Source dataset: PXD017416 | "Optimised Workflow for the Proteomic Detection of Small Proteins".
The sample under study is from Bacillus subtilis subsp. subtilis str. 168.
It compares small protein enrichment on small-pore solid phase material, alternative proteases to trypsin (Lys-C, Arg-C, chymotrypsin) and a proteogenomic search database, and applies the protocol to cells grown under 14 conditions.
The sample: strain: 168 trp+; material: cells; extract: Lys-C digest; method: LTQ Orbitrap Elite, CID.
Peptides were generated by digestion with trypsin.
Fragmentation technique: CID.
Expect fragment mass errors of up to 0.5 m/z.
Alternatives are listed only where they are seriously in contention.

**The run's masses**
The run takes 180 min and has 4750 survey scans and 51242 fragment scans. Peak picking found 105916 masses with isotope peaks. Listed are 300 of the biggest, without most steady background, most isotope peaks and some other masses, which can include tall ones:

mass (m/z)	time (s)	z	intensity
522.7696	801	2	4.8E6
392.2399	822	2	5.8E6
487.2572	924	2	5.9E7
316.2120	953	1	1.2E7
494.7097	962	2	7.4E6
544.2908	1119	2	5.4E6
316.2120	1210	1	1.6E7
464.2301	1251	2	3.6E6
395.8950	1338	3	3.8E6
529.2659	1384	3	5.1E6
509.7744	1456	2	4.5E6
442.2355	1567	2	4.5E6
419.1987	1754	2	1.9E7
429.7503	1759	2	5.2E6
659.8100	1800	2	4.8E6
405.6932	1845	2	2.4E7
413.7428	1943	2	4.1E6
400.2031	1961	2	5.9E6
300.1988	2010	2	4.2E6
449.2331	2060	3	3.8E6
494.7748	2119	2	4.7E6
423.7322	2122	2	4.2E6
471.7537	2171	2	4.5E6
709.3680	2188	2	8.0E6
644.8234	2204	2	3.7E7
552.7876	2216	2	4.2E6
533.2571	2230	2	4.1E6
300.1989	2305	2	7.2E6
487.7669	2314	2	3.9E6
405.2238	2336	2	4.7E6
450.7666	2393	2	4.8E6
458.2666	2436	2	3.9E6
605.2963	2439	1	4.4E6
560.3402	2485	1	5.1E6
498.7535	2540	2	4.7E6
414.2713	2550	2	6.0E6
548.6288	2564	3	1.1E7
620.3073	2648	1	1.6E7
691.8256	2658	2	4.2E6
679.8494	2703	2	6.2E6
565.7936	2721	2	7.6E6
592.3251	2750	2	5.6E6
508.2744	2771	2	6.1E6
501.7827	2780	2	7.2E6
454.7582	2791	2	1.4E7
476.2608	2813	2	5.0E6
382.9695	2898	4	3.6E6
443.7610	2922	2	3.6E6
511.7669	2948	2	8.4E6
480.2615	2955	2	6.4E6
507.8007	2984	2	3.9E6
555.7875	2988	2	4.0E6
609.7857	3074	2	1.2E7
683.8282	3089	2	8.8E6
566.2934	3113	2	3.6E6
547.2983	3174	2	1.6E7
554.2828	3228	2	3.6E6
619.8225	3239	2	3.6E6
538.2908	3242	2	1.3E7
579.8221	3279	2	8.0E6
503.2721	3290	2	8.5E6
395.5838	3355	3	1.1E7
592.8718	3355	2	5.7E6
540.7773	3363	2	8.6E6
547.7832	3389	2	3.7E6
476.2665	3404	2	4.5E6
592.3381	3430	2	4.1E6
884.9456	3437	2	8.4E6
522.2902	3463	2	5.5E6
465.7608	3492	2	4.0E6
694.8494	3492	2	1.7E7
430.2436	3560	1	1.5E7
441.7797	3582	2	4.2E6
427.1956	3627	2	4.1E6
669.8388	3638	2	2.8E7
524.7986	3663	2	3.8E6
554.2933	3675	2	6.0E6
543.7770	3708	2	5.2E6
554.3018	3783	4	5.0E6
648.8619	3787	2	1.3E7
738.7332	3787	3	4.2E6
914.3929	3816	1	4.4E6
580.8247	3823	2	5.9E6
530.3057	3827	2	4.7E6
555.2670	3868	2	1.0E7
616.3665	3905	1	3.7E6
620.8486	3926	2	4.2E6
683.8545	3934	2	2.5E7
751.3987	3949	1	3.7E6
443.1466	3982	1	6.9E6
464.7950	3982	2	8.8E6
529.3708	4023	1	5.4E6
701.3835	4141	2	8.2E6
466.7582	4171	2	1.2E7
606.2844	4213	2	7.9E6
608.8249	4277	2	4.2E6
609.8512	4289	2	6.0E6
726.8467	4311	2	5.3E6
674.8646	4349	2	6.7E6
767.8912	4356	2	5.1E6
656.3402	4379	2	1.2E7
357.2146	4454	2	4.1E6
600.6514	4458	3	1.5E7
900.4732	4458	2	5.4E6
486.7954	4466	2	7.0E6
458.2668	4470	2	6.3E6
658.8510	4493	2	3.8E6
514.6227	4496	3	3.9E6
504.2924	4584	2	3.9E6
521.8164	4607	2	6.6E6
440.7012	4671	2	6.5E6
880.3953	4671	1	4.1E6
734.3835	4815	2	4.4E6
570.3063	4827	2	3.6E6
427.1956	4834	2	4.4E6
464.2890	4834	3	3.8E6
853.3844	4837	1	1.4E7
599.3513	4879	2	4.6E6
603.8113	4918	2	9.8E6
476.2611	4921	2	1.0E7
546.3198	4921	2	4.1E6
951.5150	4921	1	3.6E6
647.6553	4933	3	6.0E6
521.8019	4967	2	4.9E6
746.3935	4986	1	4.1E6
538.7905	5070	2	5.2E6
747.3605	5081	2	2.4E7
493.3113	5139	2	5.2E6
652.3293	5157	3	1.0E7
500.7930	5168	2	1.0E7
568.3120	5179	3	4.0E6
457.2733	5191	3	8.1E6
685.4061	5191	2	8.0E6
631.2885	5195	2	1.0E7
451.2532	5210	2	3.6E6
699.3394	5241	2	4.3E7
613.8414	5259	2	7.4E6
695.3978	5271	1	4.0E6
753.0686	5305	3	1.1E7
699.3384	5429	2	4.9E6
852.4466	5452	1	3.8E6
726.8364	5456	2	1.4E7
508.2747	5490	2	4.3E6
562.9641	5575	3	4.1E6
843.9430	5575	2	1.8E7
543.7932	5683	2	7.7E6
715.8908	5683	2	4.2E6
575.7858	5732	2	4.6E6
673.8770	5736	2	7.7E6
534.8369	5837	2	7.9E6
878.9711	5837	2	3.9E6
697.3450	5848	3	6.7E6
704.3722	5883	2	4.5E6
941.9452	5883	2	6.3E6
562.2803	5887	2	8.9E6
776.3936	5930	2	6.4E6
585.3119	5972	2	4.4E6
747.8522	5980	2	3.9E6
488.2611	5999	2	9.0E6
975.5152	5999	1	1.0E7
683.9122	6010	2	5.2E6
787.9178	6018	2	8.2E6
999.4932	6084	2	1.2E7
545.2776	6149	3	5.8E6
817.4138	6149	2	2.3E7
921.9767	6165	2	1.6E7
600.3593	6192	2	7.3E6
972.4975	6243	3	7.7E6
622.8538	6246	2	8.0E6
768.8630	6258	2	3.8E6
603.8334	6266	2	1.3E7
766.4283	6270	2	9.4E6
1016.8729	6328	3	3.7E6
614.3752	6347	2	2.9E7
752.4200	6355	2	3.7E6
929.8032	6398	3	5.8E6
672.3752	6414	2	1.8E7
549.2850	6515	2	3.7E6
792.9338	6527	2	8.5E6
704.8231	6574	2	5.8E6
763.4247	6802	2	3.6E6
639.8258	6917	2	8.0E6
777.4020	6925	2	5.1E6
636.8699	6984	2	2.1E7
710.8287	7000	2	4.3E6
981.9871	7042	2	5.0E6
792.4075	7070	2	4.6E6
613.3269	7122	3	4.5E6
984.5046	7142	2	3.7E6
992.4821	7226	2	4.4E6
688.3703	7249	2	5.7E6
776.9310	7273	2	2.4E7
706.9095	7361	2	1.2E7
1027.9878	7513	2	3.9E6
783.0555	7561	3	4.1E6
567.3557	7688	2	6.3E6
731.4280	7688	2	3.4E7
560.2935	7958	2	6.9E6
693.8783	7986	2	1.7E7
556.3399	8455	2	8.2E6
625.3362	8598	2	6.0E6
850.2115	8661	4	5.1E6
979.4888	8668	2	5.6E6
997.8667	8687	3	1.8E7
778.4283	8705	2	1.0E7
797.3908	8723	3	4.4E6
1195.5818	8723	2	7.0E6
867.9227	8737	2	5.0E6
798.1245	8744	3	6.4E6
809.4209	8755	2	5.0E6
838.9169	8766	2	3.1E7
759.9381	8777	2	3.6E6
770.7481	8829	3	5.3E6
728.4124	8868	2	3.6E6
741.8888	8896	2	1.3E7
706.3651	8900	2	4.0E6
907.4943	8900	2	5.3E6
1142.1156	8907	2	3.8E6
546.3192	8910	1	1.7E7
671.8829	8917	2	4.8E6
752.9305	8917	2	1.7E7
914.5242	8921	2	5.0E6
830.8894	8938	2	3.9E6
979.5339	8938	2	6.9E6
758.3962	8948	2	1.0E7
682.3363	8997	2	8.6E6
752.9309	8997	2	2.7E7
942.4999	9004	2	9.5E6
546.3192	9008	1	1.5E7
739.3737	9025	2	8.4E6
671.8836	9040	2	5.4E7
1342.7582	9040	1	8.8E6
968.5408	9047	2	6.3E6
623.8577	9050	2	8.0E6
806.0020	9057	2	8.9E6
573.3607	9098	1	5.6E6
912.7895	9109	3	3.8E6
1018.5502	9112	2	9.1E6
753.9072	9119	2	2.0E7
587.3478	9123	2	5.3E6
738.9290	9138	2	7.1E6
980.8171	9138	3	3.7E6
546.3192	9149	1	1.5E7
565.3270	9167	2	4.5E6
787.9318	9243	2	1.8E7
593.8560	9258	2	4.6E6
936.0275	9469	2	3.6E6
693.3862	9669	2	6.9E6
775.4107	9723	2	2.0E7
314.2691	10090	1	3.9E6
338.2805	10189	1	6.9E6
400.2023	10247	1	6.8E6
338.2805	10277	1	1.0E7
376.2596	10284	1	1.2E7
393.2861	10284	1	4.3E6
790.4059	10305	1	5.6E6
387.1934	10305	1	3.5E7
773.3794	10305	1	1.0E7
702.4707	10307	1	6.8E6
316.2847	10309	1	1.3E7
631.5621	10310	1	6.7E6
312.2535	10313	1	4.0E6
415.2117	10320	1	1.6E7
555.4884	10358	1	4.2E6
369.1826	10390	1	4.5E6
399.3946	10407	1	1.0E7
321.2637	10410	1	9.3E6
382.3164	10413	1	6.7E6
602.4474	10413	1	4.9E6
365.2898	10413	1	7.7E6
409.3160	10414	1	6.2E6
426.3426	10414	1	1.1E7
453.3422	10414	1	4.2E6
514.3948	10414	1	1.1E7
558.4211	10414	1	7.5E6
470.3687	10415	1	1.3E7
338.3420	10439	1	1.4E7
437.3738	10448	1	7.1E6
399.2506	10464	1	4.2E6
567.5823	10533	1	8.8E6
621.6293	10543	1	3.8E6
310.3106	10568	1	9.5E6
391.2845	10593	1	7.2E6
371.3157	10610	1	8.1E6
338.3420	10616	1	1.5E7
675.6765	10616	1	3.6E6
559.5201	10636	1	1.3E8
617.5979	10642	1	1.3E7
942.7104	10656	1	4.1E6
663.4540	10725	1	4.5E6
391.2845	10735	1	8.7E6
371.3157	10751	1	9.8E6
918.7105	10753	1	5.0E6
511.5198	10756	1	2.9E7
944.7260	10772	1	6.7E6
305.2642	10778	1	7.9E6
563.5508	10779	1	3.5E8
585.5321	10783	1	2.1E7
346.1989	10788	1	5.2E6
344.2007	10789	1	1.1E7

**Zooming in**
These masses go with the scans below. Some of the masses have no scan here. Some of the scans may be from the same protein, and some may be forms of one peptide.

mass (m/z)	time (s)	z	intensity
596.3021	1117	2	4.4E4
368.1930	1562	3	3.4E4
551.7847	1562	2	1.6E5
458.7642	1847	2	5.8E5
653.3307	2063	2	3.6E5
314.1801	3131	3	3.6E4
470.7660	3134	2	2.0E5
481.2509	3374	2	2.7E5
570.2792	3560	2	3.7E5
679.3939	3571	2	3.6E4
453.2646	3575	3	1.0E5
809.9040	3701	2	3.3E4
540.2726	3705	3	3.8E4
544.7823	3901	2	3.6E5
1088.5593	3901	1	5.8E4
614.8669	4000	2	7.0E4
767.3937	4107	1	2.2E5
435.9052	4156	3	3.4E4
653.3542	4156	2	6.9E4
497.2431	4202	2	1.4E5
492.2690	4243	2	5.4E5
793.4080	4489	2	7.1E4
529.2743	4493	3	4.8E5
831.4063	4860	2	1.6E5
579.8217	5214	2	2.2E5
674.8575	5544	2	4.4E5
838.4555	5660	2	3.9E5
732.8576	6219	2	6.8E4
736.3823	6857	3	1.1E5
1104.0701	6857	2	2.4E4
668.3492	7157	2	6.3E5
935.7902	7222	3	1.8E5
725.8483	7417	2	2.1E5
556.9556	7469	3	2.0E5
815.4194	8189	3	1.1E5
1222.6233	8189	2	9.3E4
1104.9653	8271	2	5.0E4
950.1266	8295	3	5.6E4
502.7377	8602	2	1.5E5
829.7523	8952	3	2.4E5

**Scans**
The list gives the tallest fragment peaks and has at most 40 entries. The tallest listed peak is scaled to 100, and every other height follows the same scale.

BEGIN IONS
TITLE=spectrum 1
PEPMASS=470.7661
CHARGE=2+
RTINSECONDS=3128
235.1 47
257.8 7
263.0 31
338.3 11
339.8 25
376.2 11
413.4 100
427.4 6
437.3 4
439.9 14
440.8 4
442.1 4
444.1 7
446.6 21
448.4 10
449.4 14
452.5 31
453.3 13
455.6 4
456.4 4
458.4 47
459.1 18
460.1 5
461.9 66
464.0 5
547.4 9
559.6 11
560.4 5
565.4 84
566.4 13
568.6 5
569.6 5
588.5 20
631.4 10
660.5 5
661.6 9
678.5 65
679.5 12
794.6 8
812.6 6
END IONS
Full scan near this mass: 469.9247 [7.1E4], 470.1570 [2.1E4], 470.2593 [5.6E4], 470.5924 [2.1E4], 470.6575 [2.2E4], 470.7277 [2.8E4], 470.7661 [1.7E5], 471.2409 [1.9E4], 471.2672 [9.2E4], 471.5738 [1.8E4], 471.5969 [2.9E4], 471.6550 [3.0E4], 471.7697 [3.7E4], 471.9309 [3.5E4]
Plausible peptides:
1) DFIVRYK, 0.99
Protein: Isoleucine--tRNA ligase (ileS, Q45477)
Ion assignments:
235.1,a2
263.0,b2
339.8,y5^2+
376.2,b3
413.4,y6^2+
449.4,y3-17
461.9,prec-18^2+
547.4,y4-18
565.4,y4
566.4,y4 isotope
631.4,b5
660.5,y5-18
678.5,y5
679.5,y5 isotope
794.6,b6

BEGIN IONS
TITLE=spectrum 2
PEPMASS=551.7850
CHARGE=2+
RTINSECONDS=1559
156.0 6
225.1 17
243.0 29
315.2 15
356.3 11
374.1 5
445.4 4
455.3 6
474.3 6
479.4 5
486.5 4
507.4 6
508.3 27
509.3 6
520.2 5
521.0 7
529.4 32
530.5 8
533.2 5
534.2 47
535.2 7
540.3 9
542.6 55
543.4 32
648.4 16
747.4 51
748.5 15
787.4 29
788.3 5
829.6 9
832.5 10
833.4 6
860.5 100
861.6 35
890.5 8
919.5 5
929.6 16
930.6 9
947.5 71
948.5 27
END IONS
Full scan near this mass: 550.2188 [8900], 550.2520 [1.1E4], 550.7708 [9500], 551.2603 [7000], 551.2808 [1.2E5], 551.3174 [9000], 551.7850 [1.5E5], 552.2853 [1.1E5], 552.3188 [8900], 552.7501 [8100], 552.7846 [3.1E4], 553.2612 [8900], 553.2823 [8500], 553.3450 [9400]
Plausible peptides:
1) RGEAAYVISH, 0.99
Protein: Aspartate carbamoyltransferase catalytic subunit (pyrB, P05654)
Ion assignments:
156.0,y1
225.1,y2-18
243.0,y2
315.2,a3
356.3,y3
445.4,y8^2+
455.3,y4
542.6,prec-18^2+
648.4,b6
747.4,b7
748.5,b7 isotope
832.5,a8
860.5,b8
861.6,b8 isotope
919.5,a9
929.6,b9-18
930.6,b9-18 isotope
947.5,b9
948.5,b9 isotope

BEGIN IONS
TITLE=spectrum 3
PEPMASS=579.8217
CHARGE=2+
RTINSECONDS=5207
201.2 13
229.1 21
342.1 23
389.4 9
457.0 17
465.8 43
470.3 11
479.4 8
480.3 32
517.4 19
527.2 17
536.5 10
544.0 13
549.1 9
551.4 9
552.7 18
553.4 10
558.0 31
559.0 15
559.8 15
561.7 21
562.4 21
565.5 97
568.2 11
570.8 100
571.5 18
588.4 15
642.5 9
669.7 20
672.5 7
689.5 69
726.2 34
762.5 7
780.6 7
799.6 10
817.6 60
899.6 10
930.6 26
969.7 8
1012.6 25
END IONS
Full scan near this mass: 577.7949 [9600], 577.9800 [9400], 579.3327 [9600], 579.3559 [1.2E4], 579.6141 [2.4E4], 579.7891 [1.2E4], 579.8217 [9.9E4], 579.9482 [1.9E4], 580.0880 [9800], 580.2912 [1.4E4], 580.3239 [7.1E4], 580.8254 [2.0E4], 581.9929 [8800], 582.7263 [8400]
Plausible peptides:
1) DLLQTAQELK, 0.99
Protein: Aspartate carbamoyltransferase catalytic subunit (pyrB, P05654)
Ion assignments:
201.2,a2
229.1,b2
389.4,y3
457.0,y8-18^2+
465.8,y8^2+
470.3,b4
517.4,y4
553.4,b5-18
570.8,prec-18^2+
588.4,y5
642.5,b6
672.5,y6-17
689.5,y6
799.6,y7-18
817.6,y7
899.6,b8
930.6,y8
1012.6,b9

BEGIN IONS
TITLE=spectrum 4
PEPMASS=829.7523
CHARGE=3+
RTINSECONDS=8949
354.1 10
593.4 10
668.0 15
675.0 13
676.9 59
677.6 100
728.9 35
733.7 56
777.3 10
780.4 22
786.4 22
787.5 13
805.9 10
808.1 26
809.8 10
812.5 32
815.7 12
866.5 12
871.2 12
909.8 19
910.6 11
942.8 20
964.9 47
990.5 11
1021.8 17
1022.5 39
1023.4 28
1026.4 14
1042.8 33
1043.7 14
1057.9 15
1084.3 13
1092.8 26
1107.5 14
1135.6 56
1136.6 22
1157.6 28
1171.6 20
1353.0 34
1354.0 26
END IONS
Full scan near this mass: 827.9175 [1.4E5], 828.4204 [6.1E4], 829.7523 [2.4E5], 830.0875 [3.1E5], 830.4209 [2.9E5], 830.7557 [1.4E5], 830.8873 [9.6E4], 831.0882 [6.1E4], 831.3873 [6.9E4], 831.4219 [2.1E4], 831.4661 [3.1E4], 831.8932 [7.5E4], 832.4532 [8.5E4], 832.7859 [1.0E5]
Plausible peptides:
1) (+43.01)-AMQDAGYEIIPVNPTIDEALGVK, 0.35
2) other, 0.65
Protein: Uncharacterized protein YneT (yneT, Q45065), if the peptide is right
Ion assignments:
676.9,y13^2+
733.7,y14^2+
780.4,b7
964.9,y18^2+
1022.5,b9
1023.4,b9 isotope
1042.8,y10
1043.7,y10 isotope
1057.9,y20^2+
1084.3,b20-18^2+
1135.6,b10
1136.6,b10 isotope
1353.0,y13
1354.0,y13 isotope

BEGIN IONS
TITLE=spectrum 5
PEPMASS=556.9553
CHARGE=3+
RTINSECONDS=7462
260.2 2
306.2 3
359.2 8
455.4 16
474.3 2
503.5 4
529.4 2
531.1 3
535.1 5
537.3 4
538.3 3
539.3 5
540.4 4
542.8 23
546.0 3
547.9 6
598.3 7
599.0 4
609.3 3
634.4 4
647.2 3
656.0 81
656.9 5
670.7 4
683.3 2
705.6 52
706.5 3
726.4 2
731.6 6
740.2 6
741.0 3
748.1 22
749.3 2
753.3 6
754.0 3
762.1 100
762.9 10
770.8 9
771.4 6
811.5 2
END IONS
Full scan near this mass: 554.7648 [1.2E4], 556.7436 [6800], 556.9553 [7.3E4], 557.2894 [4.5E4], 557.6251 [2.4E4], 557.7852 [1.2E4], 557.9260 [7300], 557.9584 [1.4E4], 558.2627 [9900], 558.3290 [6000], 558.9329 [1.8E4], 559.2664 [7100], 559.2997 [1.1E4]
Plausible peptides:
1) (+43.01)-FDRFMALRDDVLK, 0.85
2) other, 0.15
Protein: Isoleucine--tRNA ligase (ileS, Q45477)
Ion assignments:
260.2,y2
306.2,b2
359.2,y3
455.4,y11^3+
474.3,y4
598.3,b9^2+
609.3,b4
656.0,b10^2+
705.6,b11^2+
762.1,b12^2+

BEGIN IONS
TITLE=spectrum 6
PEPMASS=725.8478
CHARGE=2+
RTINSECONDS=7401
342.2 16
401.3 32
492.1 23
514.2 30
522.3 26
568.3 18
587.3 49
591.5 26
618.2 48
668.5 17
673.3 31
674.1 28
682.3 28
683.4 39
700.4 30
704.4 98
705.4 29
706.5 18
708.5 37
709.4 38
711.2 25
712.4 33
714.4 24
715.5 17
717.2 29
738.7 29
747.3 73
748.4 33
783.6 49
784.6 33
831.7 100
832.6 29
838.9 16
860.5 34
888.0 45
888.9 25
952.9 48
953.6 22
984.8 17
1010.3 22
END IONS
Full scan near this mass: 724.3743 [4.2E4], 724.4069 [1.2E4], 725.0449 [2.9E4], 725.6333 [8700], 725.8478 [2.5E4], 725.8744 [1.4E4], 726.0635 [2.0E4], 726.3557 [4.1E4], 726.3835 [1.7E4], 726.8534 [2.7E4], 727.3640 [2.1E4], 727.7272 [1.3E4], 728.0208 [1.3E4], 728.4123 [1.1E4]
Plausible peptides:
1) (+43.01)-YGLDVLC(+57.02)PVDEK, 0.35
2) other, 0.65
Protein: Isoleucine--tRNA ligase (ileS, Q45477), if the peptide is right
Ion assignments:
492.1,b4
587.3,y5
591.5,b5
704.4,b6
705.4,b6 isotope
747.3,y6
748.4,y6 isotope
860.5,y7

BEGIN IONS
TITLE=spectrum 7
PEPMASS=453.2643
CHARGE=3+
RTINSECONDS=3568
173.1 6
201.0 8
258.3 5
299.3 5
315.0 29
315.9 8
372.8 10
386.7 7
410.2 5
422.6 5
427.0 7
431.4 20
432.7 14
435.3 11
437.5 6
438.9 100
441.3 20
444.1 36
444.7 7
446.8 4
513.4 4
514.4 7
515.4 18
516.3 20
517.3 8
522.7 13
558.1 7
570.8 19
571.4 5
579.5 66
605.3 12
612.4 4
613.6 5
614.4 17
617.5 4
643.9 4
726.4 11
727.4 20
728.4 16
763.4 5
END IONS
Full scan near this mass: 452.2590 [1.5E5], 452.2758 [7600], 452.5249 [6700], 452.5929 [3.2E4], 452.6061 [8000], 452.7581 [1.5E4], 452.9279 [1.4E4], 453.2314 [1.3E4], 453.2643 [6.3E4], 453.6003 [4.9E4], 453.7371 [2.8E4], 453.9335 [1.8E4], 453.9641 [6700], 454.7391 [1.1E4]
Plausible peptides:
1) AEIK(+43.01)EILQRSK, 0.90
Protein: Uncharacterized protein YneT (yneT, Q45065)
Ion assignments:
173.1,a2
201.0,b2
372.8,y6^2+
437.5,y7^2+
522.7,y8^2+
579.5,y9^2+
614.4,b5
643.9,y10^2+
726.4,y6-18
727.4,b6

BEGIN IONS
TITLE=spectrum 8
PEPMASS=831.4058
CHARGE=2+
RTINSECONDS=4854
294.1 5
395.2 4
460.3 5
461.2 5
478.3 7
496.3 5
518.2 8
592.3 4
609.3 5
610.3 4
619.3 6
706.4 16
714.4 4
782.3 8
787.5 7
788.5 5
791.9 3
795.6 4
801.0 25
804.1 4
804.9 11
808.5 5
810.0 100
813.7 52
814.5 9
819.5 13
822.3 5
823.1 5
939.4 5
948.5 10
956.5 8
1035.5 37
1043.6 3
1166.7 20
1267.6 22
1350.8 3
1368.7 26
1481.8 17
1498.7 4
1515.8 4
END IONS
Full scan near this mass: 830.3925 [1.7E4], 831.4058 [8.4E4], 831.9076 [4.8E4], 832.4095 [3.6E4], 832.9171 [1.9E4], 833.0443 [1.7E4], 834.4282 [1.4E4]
Plausible peptides:
1) (+43.01)-HLTTMSELSTEEIK, 0.80
2) other, 0.20
Protein: Aspartate carbamoyltransferase catalytic subunit (pyrB, P05654), if the peptide is right
Ion assignments:
294.1,b2
395.2,b3
478.3,b4-18
496.3,b4
518.2,y4
609.3,b5-18
619.3,y5
706.4,y6
714.4,b6
819.5,y7
939.4,b8-17
948.5,y8
956.5,b8
1035.5,y9
1043.6,b9
1166.7,y10
1267.6,y11
1350.8,y12-18
1368.7,y12
1481.8,y13
1498.7,b13-17
1515.8,b13

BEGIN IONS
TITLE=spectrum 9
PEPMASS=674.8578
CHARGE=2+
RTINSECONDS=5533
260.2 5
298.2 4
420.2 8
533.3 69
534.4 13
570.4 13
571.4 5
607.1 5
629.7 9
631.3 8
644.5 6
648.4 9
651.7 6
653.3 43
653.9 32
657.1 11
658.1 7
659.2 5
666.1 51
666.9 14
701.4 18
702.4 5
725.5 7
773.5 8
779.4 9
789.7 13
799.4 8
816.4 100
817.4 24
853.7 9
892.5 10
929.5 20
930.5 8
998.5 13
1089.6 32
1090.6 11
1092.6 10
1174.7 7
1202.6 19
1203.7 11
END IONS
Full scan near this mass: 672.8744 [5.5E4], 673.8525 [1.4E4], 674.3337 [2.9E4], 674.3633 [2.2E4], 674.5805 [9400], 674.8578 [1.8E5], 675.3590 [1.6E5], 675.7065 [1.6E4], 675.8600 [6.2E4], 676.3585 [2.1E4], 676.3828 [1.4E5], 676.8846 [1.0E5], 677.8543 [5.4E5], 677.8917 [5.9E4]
Plausible peptides:
1) (+43.01)-GRTVIMDLC(+57.02)IK, 0.70
2) other, 0.30
Protein: Uncharacterized protein YneT (yneT, Q45065), if the peptide is right
Ion assignments:
260.2,y2
420.2,y3
533.3,y4
534.4,y4 isotope
570.4,b5
571.4,b5 isotope
631.3,y5-17
648.4,y5
666.1,prec-18^2+
701.4,b6
702.4,b6 isotope
779.4,y6
799.4,b7-17
816.4,b7
817.4,b7 isotope
892.5,y7
929.5,b8
930.5,b8 isotope
1089.6,b9
1090.6,b9 isotope
1092.6,y9
1174.7,a10
1202.6,b10
1203.7,b10 isotope

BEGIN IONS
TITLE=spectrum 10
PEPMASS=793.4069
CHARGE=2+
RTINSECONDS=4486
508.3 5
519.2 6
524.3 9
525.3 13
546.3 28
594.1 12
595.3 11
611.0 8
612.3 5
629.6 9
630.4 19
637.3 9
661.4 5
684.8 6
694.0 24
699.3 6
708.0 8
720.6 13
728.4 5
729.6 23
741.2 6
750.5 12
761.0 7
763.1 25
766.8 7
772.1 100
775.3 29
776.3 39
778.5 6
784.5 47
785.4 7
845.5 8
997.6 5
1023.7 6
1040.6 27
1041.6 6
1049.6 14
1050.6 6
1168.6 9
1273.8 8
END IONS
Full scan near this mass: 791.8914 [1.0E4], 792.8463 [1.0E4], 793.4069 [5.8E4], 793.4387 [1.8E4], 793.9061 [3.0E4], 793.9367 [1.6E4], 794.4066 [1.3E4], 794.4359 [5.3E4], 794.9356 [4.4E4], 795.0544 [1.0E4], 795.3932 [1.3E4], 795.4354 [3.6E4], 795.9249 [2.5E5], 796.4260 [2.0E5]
Plausible peptides:
1) (+43.01)-GVLSHGFALDGEGRK, 0.85
2) other, 0.15
Protein: Isoleucine--tRNA ligase (ileS, Q45477)
Ion assignments:
519.2,b5-18
525.3,y10^2+
546.3,y5
594.1,y11^2+ or b6
637.3,y12^2+
661.4,y6
694.0,y13^2+
720.6,b14^2+
741.2,b7
784.5,prec-18^2+
845.5,y8
1040.6,b10
1041.6,b10 isotope
1049.6,y10
1050.6,y10 isotope
1168.6,y11-18
1273.8,y12

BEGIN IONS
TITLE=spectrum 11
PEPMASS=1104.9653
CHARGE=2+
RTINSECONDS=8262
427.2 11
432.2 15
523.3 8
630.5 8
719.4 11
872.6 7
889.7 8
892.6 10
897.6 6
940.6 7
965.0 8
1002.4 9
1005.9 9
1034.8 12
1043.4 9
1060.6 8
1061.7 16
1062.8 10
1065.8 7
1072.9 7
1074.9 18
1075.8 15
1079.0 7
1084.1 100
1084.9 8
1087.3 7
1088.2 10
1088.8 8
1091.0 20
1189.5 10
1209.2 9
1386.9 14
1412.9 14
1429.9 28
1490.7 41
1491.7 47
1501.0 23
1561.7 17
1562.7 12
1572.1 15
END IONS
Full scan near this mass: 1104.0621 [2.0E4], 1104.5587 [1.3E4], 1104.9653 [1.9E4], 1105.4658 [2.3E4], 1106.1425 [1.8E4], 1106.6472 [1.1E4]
Plausible peptides:
1) (+43.01)-GVMTSEAPGFEGMFYDDANK, 0.35
2) other, 0.65
Protein: Isoleucine--tRNA ligase (ileS, Q45477), if the peptide is right
Ion assignments:
432.2,b4
630.5,b6-18
719.4,b7
872.6,y7
889.7,y16^2+
1002.4,b10-18
1043.4,y9-17
1060.6,y9
1189.5,y10
1490.7,y13
1491.7,y13 isotope
1561.7,y14
1562.7,y14 isotope

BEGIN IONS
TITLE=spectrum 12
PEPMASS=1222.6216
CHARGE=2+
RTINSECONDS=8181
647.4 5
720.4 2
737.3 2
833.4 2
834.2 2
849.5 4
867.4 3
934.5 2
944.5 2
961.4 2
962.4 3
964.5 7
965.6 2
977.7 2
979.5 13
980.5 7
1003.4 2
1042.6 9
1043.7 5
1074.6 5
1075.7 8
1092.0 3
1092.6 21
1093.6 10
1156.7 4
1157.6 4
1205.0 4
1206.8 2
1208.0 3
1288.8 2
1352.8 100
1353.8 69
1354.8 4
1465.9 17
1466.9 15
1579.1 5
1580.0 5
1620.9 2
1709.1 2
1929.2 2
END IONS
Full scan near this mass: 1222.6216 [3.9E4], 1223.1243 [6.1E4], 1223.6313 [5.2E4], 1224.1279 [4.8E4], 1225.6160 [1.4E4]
Plausible peptides:
1) AMQDAGYEIIPVNPTIDEALGVK, 0.90
Protein: Uncharacterized protein YneT (yneT, Q45065)
Ion assignments:
720.4,b7-17
737.3,b7
849.5,b8-17
961.4,b9-18
962.4,b9-17
964.5,y18^2+
979.5,b9
980.5,b9 isotope
1042.6,y10
1043.7,y10 isotope
1074.6,b10-18
1075.7,b10-17
1092.6,b10
1093.6,b10 isotope
1156.7,y11
1288.8,b12
1352.8,y13
1353.8,y13 isotope
1465.9,y14
1466.9,y14 isotope
1579.1,y15
1580.0,y15 isotope

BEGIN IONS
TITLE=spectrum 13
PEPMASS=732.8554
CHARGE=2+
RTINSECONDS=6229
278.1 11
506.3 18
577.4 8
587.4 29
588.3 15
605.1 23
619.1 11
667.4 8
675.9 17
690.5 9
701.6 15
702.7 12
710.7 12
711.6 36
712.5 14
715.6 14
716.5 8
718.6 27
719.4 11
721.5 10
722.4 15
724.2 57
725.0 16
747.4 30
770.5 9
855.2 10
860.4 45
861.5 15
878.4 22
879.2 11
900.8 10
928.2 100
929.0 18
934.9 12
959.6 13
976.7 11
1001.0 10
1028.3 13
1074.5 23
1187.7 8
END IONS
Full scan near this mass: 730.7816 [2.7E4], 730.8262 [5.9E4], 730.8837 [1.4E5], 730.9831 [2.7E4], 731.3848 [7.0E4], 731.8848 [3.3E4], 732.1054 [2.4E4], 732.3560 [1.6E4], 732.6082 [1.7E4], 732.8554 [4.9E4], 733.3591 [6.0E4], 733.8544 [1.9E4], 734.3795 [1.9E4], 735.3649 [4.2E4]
Plausible peptides:
1) (+57.02)-YGLDVLC(+57.02)PVDEK, 0.60
2) other, 0.40
Protein: Isoleucine--tRNA ligase (ileS, Q45477), if the peptide is right
Ion assignments:
278.1,b2
506.3,b4
577.4,a5
587.4,y5
588.3,y5 isotope
605.1,b5
718.6,b6
719.4,b6 isotope
724.2,prec-18^2+
747.4,y6
860.4,y7
861.5,y7 isotope
878.4,b7
879.2,b7 isotope
959.6,y8
1074.5,y9 or b9
1187.7,y10

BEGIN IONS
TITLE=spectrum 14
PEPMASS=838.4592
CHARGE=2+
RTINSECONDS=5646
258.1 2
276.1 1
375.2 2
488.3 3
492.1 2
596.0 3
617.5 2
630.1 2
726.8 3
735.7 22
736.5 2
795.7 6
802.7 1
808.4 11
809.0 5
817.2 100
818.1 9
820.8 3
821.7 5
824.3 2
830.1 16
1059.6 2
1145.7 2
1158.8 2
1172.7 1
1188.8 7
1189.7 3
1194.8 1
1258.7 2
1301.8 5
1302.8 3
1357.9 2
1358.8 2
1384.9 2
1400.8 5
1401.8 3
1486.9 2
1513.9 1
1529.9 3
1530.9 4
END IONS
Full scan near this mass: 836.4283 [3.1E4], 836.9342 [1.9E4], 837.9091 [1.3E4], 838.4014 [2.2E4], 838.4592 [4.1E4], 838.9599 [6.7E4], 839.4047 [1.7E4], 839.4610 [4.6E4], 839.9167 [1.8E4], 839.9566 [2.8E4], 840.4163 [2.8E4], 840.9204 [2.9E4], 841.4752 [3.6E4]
Plausible peptides:
1) (+43.01)-YPTLSLRNAEIVEK, 0.90
Protein: Isoleucine--tRNA ligase (ileS, Q45477)
Ion assignments:
375.2,y3
488.3,y4
617.5,y5
735.7,y13^2+
1158.8,y10
1188.8,b10
1189.7,b10 isotope
1301.8,b11
1302.8,b11 isotope
1400.8,b12
1401.8,b12 isotope
1529.9,b13
1530.9,b13 isotope

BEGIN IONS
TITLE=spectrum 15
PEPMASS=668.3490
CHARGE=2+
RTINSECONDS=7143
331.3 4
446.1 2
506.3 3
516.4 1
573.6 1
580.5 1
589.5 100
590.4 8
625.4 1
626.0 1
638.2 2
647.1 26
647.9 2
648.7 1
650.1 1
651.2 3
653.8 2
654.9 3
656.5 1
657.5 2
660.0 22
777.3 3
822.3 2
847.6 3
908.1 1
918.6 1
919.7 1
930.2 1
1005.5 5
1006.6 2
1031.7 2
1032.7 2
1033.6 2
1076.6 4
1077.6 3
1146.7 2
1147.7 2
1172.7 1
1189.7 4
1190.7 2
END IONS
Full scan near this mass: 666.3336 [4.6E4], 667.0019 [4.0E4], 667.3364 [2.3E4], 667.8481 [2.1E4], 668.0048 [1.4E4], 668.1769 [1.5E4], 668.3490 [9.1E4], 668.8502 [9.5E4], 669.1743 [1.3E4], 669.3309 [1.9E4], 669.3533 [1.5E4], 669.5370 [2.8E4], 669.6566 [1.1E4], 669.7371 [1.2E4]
Plausible peptides:
1) (+43.01)-DFRSDLLDAIK, 0.80
2) other, 0.20
Protein: Isoleucine--tRNA ligase (ileS, Q45477), if the peptide is right
Ion assignments:
331.3,y3
589.5,y10^2+
777.3,b6
1005.5,b8
1006.6,b8 isotope
1076.6,b9
1077.6,b9 isotope
1189.7,b10
1190.7,b10 isotope

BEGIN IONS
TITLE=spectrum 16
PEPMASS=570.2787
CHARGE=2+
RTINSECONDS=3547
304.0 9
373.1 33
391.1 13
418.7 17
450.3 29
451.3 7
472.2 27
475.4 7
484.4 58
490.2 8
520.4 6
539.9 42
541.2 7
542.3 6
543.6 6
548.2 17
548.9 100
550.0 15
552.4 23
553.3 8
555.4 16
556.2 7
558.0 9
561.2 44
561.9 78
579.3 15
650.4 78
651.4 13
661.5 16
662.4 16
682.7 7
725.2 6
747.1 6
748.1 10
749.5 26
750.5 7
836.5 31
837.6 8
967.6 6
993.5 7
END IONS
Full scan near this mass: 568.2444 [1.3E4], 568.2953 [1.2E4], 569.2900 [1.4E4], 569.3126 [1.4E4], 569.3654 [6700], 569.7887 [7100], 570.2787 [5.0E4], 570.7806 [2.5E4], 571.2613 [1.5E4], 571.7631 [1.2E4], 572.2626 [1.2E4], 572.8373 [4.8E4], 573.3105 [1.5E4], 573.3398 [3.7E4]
Plausible peptides:
1) (+43.01)-EMSVAEFRK, 0.90
Protein: Isoleucine--tRNA ligase (ileS, Q45477)
Ion assignments:
304.0,b2
373.1,b3-18
391.1,b3
418.7,y7^2+
450.3,y3
451.3,y3 isotope
472.2,b4-18
475.4,y8-18^2+
484.4,y8^2+
490.2,b4
579.3,y4
650.4,y5
651.4,y5 isotope
749.5,y6
750.5,y6 isotope
836.5,y7
837.6,y7 isotope
967.6,y8
993.5,b8

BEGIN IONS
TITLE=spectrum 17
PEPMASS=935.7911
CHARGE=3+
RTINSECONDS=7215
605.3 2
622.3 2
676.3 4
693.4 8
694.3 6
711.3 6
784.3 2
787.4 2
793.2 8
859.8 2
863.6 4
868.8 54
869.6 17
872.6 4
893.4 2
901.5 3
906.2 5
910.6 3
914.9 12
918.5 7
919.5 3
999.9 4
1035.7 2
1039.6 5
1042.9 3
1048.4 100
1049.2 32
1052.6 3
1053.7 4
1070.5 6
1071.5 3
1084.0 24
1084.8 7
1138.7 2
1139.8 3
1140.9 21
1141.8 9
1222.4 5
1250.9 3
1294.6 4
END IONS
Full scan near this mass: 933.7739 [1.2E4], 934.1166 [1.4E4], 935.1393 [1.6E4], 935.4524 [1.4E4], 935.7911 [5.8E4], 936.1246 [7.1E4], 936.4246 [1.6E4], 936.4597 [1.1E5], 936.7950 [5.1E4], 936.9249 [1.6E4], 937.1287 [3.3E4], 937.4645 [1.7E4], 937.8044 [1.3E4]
Plausible peptides:
1) SMSGYNAPYVPGWDTHGLPIETALTK, 0.90
Protein: Isoleucine--tRNA ligase (ileS, Q45477)
Ion assignments:
693.4,b7-18 or y19-18^3+
711.3,b7
868.8,y16^2+
872.6,y8
1048.4,y19^2+
1052.6,b10-18
1070.5,b10
1071.5,b10 isotope
1084.0,y20^2+
1140.9,y21^2+
1222.4,y22^2+
1250.9,y23^2+

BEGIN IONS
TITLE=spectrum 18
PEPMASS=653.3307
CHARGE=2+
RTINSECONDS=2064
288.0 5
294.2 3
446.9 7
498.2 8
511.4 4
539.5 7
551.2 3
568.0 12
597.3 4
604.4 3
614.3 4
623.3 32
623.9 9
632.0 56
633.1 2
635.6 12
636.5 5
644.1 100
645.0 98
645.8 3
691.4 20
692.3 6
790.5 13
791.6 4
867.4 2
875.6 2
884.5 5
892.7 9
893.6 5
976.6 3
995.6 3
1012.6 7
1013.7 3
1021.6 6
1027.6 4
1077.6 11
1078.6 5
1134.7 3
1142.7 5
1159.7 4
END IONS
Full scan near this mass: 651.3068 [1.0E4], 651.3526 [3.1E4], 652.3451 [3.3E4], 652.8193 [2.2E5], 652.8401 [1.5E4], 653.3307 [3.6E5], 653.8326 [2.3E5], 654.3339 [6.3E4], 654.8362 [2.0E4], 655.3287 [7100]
Plausible peptides:
1) (+43.01)-QIEGQREQFK, 0.85
2) other, 0.15
Protein: Isoleucine--tRNA ligase (ileS, Q45477)
Ion assignments:
294.2,y2
446.9,y7^2+
511.4,y8^2+
551.2,y4
568.0,y9^2+
644.1,prec-18^2+
867.4,b7-17
875.6,y7-17
884.5,b7
892.7,y7
893.6,y7 isotope
995.6,b8-17
1012.6,b8
1013.7,b8 isotope
1021.6,y8
1134.7,y9
1142.7,b9-17
1159.7,b9

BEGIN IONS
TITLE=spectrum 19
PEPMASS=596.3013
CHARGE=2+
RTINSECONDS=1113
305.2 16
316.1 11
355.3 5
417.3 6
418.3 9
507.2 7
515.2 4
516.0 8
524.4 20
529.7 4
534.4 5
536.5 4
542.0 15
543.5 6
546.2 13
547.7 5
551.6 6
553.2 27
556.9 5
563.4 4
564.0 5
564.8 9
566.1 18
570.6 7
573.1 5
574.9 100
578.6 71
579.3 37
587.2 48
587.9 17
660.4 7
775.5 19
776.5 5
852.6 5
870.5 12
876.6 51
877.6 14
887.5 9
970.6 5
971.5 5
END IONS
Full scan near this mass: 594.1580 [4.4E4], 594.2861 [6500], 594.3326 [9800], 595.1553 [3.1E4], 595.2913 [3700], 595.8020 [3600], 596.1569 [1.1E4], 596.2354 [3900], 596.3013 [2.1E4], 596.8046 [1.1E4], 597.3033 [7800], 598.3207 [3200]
Plausible peptides: no reliable match

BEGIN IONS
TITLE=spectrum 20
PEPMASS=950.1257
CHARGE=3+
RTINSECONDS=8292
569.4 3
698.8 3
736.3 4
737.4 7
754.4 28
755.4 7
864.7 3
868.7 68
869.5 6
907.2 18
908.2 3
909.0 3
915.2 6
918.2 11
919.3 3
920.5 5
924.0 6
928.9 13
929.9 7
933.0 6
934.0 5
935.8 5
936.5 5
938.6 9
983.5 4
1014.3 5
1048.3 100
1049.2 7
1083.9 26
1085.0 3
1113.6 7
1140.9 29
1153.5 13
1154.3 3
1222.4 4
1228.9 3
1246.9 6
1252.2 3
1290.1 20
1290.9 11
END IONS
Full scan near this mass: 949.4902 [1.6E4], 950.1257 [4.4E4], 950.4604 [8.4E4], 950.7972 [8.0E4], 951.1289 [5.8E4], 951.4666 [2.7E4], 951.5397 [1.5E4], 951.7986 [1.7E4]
Plausible peptides:
1) (+43.01)-SMSGYNAPYVPGWDTHGLPIETALTK, 0.40
2) other, 0.60
Protein: Isoleucine--tRNA ligase (ileS, Q45477), if the peptide is right
Ion assignments:
569.4,b5
736.3,b7-18
737.4,b7-17
754.4,b7
755.4,b7 isotope
868.7,y16^2+
907.2,y25^3+
918.2,y17^2+
1048.3,y19^2+
1083.9,y20^2+
1113.6,b10
1140.9,y21^2+
1222.4,y22^2+

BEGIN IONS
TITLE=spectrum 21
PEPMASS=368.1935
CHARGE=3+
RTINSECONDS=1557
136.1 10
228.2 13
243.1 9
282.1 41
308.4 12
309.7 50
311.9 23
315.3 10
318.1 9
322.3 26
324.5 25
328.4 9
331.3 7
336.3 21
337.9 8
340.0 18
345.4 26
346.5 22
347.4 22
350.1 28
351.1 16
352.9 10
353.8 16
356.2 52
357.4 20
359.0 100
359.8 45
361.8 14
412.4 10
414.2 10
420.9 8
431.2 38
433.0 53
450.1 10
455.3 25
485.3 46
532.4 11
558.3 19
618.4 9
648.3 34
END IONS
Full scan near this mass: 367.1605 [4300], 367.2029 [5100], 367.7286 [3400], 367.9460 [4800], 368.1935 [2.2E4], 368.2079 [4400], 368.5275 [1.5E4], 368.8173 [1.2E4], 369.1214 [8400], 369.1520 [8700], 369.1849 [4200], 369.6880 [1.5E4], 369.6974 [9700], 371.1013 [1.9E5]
The same neutral mass as scan 2, at another charge and at about the same time. The peaks in common include that scan's b6, y2, y3 and y4.
Plausible peptides:
1) RGEAAYVISH, 0.98
Protein: Aspartate carbamoyltransferase catalytic subunit (pyrB, P05654)
Ion assignments:
136.1,immonium Y
243.1,y2
309.7,y5^2+
315.3,a3
345.4,y6^2+
356.2,y3
414.2,b4
455.3,y4
485.3,b5
618.4,y5
648.3,b6

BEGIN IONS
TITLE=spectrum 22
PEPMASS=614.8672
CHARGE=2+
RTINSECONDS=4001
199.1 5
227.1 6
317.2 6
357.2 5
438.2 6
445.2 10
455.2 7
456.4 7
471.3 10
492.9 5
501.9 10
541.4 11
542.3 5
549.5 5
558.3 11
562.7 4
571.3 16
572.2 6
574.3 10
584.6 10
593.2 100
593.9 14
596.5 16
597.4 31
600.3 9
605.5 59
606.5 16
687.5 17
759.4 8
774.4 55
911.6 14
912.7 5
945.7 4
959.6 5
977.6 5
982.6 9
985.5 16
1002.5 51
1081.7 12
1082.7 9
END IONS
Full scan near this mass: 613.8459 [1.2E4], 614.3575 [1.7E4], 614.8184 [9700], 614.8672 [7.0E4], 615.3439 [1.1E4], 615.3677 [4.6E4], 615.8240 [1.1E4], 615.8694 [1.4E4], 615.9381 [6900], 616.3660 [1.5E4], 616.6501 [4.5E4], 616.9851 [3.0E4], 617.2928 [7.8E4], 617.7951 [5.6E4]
Plausible peptides:
1) IIGK(+43.01)SLEANLK, 0.90
Protein: Isoleucine--tRNA ligase (ileS, Q45477)
Ion assignments:
199.1,a2
227.1,b2
357.2,y3-17
438.2,b4-17
445.2,y4
455.2,b4
492.9,y9-18^2+
501.9,y9^2+
542.3,b5
549.5,y10-18^2+
558.3,y10^2+
574.3,y5
605.5,prec-18^2+
687.5,y6
774.4,y7
945.7,y8
985.5,y9-17
1002.5,y9

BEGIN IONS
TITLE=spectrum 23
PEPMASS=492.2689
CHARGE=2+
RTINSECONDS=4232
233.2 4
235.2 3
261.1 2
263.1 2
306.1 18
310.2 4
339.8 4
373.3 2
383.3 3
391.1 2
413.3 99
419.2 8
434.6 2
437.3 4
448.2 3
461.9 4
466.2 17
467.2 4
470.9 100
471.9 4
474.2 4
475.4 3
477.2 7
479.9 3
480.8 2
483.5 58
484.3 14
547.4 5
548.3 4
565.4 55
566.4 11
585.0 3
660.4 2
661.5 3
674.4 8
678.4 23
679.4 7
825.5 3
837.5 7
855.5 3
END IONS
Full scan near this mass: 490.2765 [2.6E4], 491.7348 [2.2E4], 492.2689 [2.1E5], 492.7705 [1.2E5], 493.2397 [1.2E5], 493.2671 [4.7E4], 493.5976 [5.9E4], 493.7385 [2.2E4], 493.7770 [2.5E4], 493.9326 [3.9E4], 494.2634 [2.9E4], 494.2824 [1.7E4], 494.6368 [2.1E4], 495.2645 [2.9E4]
Against scan 1, this peptide measures about 43.01 Da heavier. The peaks in common include that scan's y4, y5, y5^2+ and y6^2+. Shifted by that mass: scan 1's b2 to 306.1, b3 to 419.2, b5 to 674.4, b6 to 837.5.
Plausible peptides:
1) (+43.01)-DFIVRYK, 0.85
2) other, 0.15
Protein: Isoleucine--tRNA ligase (ileS, Q45477)
Ion assignments:
306.1,b2
310.2,y2
339.8,y5^2+
391.1,a3
413.3,y6^2+
419.2,b3
448.2,y3-18
466.2,y3
467.2,y3 isotope
483.5,prec-18^2+
565.4,y4
566.4,y4 isotope
660.4,y5-18
674.4,b5
678.4,y5
679.4,y5 isotope
825.5,y6
837.5,b6

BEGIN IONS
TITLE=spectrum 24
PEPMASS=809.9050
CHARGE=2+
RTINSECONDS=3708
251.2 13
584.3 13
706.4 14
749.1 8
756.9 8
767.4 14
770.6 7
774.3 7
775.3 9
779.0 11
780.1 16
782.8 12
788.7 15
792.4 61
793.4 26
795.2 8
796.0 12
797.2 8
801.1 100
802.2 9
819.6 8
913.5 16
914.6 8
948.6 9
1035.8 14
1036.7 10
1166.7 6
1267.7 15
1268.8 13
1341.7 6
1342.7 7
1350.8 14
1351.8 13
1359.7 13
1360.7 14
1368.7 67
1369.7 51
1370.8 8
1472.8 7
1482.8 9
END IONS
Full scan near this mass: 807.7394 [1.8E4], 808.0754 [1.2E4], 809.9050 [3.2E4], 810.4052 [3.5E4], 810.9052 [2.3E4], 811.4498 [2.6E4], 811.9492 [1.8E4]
Plausible peptides:
1) HLTTMSELSTEEIK, 0.99
Protein: Aspartate carbamoyltransferase catalytic subunit (pyrB, P05654)
Ion assignments:
251.2,b2
584.3,b5
706.4,y6
801.1,prec-18^2+
819.6,y7
913.5,b8
914.6,b8 isotope
948.6,y8
1035.8,y9
1036.7,y9 isotope
1166.7,y10
1267.7,y11
1268.8,y11 isotope
1341.7,b12-18
1342.7,b12-17
1350.8,y12-18
1351.8,y12-18 isotope
1359.7,b12
1360.7,b12 isotope
1368.7,y12
1369.7,y12 isotope
1472.8,b13

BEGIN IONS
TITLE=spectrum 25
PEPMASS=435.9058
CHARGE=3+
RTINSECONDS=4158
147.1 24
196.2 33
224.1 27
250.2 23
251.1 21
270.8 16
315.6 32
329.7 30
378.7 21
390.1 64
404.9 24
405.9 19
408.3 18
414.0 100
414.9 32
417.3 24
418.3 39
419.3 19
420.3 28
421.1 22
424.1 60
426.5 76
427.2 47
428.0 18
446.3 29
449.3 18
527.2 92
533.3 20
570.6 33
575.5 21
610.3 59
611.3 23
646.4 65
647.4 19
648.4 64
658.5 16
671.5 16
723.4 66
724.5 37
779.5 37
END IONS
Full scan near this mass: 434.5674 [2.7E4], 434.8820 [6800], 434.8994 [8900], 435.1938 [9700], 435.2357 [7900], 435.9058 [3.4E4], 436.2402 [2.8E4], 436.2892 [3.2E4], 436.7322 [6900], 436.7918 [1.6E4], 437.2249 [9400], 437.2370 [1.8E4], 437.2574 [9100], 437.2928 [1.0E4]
Plausible peptides:
1) GRTVIMDLC(+57.02)IK, 0.99
Protein: Uncharacterized protein YneT (yneT, Q45065)
Ion assignments:
147.1,y1
196.2,b2-18
329.7,b6^2+
390.1,y6^2+
417.3,y10^3+
420.3,y3
527.2,b5
533.3,y4
648.4,y5
658.5,b6
779.5,y6

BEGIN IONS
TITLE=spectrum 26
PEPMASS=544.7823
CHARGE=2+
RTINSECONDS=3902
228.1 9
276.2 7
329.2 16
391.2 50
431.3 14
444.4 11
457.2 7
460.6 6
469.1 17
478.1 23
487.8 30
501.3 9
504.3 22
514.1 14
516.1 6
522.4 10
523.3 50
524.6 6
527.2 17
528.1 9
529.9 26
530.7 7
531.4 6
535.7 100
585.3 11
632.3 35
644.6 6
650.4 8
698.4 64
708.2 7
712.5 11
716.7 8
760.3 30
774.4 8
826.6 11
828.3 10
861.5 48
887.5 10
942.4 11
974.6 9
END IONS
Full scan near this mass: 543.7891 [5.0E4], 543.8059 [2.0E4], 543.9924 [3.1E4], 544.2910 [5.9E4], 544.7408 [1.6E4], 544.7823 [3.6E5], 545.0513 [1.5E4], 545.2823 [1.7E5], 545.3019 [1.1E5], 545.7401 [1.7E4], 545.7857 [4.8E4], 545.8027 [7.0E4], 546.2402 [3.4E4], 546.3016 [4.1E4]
Plausible peptides:
1) (+43.01)-AITQQLDEK, 0.85
2) other, 0.15
Protein: Isoleucine--tRNA ligase (ileS, Q45477)
Ion assignments:
228.1,b2
276.2,y2
329.2,b3
391.2,y3
431.3,y7^2+
457.2,b4
487.8,y8^2+
504.3,y4
535.7,prec-18^2+
585.3,b5
632.3,y5
698.4,b6
760.3,y6
861.5,y7
942.4,b8
974.6,y8

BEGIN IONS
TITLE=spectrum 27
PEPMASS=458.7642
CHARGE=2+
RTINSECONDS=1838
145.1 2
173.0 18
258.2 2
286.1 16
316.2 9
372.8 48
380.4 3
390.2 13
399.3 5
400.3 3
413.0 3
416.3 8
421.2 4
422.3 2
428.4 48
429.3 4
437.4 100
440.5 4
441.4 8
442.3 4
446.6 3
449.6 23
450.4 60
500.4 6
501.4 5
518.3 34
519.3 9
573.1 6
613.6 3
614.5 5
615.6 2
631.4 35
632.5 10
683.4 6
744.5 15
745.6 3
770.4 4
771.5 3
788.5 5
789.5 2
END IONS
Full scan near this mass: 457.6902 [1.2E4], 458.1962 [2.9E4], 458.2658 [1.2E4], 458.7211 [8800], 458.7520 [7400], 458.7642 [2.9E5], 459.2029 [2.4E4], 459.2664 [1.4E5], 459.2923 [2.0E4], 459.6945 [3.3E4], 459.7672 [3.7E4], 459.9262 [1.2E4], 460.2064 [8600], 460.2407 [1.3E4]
Relative to scan 7, this peptide measures about 441.26 Da lighter. The peaks in common include scan 7's y6^2+. Shifted by that mass: scan 7's b5 to 173.0 (b1 here), b6 to 286.1 (b2 here).
Plausible peptides:
1) (+43.01)-EILQRSK, 0.90
Protein: Uncharacterized protein YneT (yneT, Q45065)
Ion assignments:
145.1,a1
173.0,b1
258.2,a2
286.1,b2
316.2,y5^2+
372.8,y6^2+
390.2,y3
399.3,b3
449.6,prec-18^2+
500.4,y4-18
518.3,y4
519.3,y4 isotope
631.4,y5
632.5,y5 isotope
683.4,b5
744.5,y6
745.6,y6 isotope
770.4,b6
771.5,b6 isotope

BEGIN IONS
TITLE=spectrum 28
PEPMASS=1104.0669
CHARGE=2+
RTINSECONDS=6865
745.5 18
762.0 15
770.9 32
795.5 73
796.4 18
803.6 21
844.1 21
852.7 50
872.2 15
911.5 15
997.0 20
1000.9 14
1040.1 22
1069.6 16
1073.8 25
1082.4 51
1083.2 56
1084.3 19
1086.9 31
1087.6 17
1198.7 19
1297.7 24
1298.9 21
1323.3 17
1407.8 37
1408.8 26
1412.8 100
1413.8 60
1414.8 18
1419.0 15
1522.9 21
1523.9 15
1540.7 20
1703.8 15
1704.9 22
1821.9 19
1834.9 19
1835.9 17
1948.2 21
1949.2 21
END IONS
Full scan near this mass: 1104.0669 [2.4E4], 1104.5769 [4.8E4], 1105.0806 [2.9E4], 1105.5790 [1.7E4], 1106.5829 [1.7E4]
Plausible peptides:
1) TNAVAVEDLREVDQYMLIK, 0.90
Protein: Isoleucine--tRNA ligase (ileS, Q45477)
Ion assignments:
762.0,y12^2+ or b14-18^2+
770.9,b14^2+
795.5,y6
796.4,y6 isotope
852.7,b15^2+
911.5,y15^2+
1069.6,b10
1198.7,b11
1297.7,b12
1298.9,b12 isotope
1407.8,y11
1408.8,y11 isotope
1412.8,b13
1413.8,b13 isotope
1522.9,y12
1523.9,y12 isotope
1540.7,b14
1703.8,b15
1821.9,y15
1834.9,b16
1835.9,b16 isotope

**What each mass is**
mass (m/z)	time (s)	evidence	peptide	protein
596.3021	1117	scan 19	unlabelled	-
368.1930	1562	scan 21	RGEAAYVISH	pyrB
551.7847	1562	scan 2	RGEAAYVISH	pyrB
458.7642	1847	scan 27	(+43.01)-EILQRSK	yneT
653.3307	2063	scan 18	(+43.01)-QIEGQREQFK	ileS
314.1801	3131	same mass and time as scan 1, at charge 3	DFIVRYK	ileS
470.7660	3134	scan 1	DFIVRYK	ileS
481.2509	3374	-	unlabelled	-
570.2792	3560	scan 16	(+43.01)-EMSVAEFRK	ileS
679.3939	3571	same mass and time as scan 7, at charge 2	AEIK(+43.01)EILQRSK	yneT
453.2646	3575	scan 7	AEIK(+43.01)EILQRSK	yneT
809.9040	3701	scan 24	HLTTMSELSTEEIK	pyrB
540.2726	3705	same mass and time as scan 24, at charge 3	HLTTMSELSTEEIK	pyrB
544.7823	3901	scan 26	(+43.01)-AITQQLDEK	ileS
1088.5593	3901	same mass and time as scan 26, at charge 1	(+43.01)-AITQQLDEK	ileS
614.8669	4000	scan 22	IIGK(+43.01)SLEANLK	ileS
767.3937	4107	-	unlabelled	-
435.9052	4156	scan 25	GRTVIMDLC(+57.02)IK	yneT
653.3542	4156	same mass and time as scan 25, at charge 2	GRTVIMDLC(+57.02)IK	yneT
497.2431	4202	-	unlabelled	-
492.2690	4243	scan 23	(+43.01)-DFIVRYK	ileS
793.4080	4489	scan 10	(+43.01)-GVLSHGFALDGEGRK	ileS
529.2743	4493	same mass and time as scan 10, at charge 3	(+43.01)-GVLSHGFALDGEGRK	ileS
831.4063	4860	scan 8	(+43.01)-HLTTMSELSTEEIK (uncertain)	pyrB, if the peptide is right
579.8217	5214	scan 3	DLLQTAQELK	pyrB
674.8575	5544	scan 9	(+43.01)-GRTVIMDLC(+57.02)IK (uncertain)	yneT, if the peptide is right
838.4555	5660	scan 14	(+43.01)-YPTLSLRNAEIVEK	ileS
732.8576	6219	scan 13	(+57.02)-YGLDVLC(+57.02)PVDEK (uncertain)	ileS, if the peptide is right
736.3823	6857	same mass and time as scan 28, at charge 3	TNAVAVEDLREVDQYMLIK	ileS
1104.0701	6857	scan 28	TNAVAVEDLREVDQYMLIK	ileS
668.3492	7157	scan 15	(+43.01)-DFRSDLLDAIK (uncertain)	ileS, if the peptide is right
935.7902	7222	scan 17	SMSGYNAPYVPGWDTHGLPIETALTK	ileS
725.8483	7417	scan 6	(+43.01)-YGLDVLC(+57.02)PVDEK (only a guess)	ileS, if the peptide is right
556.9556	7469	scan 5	(+43.01)-FDRFMALRDDVLK	ileS
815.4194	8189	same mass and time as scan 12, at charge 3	AMQDAGYEIIPVNPTIDEALGVK	yneT
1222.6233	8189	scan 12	AMQDAGYEIIPVNPTIDEALGVK	yneT
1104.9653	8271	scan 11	(+43.01)-GVMTSEAPGFEGMFYDDANK (only a guess)	ileS, if the peptide is right
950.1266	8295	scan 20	(+43.01)-SMSGYNAPYVPGWDTHGLPIETALTK (only a guess)	ileS, if the peptide is right
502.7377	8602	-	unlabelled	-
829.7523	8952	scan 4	(+43.01)-AMQDAGYEIIPVNPTIDEALGVK (only a guess)	yneT, if the peptide is right

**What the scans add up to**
- Scans 1, 5, 10, 14, 16, 17, 18, 22, 23, 26 and 28: 10 peptides of Isoleucine--tRNA ligase (ileS, Q45477). These scans cover residues 75-107, 115-123, 132-141, 372-380, 580-594, 665-683, 799-811, 821-831 and 904-917 of its 921 residues. Scans 6, 11, 13, 15 and 20 may belong here too.
- Scans 2, 3, 21 and 24: 3 peptides of Aspartate carbamoyltransferase catalytic subunit (pyrB, P05654). These scans cover residues 3-26 and 295-304 of its 304 residues. Scan 8 may belong here too.
- Scans 7, 12, 25 and 27: 4 peptides of Uncharacterized protein YneT (yneT, Q45065). These scans cover residues 7-17, 38-60 and 118-128 of its 135 residues. Scans 4 and 9 may belong here too.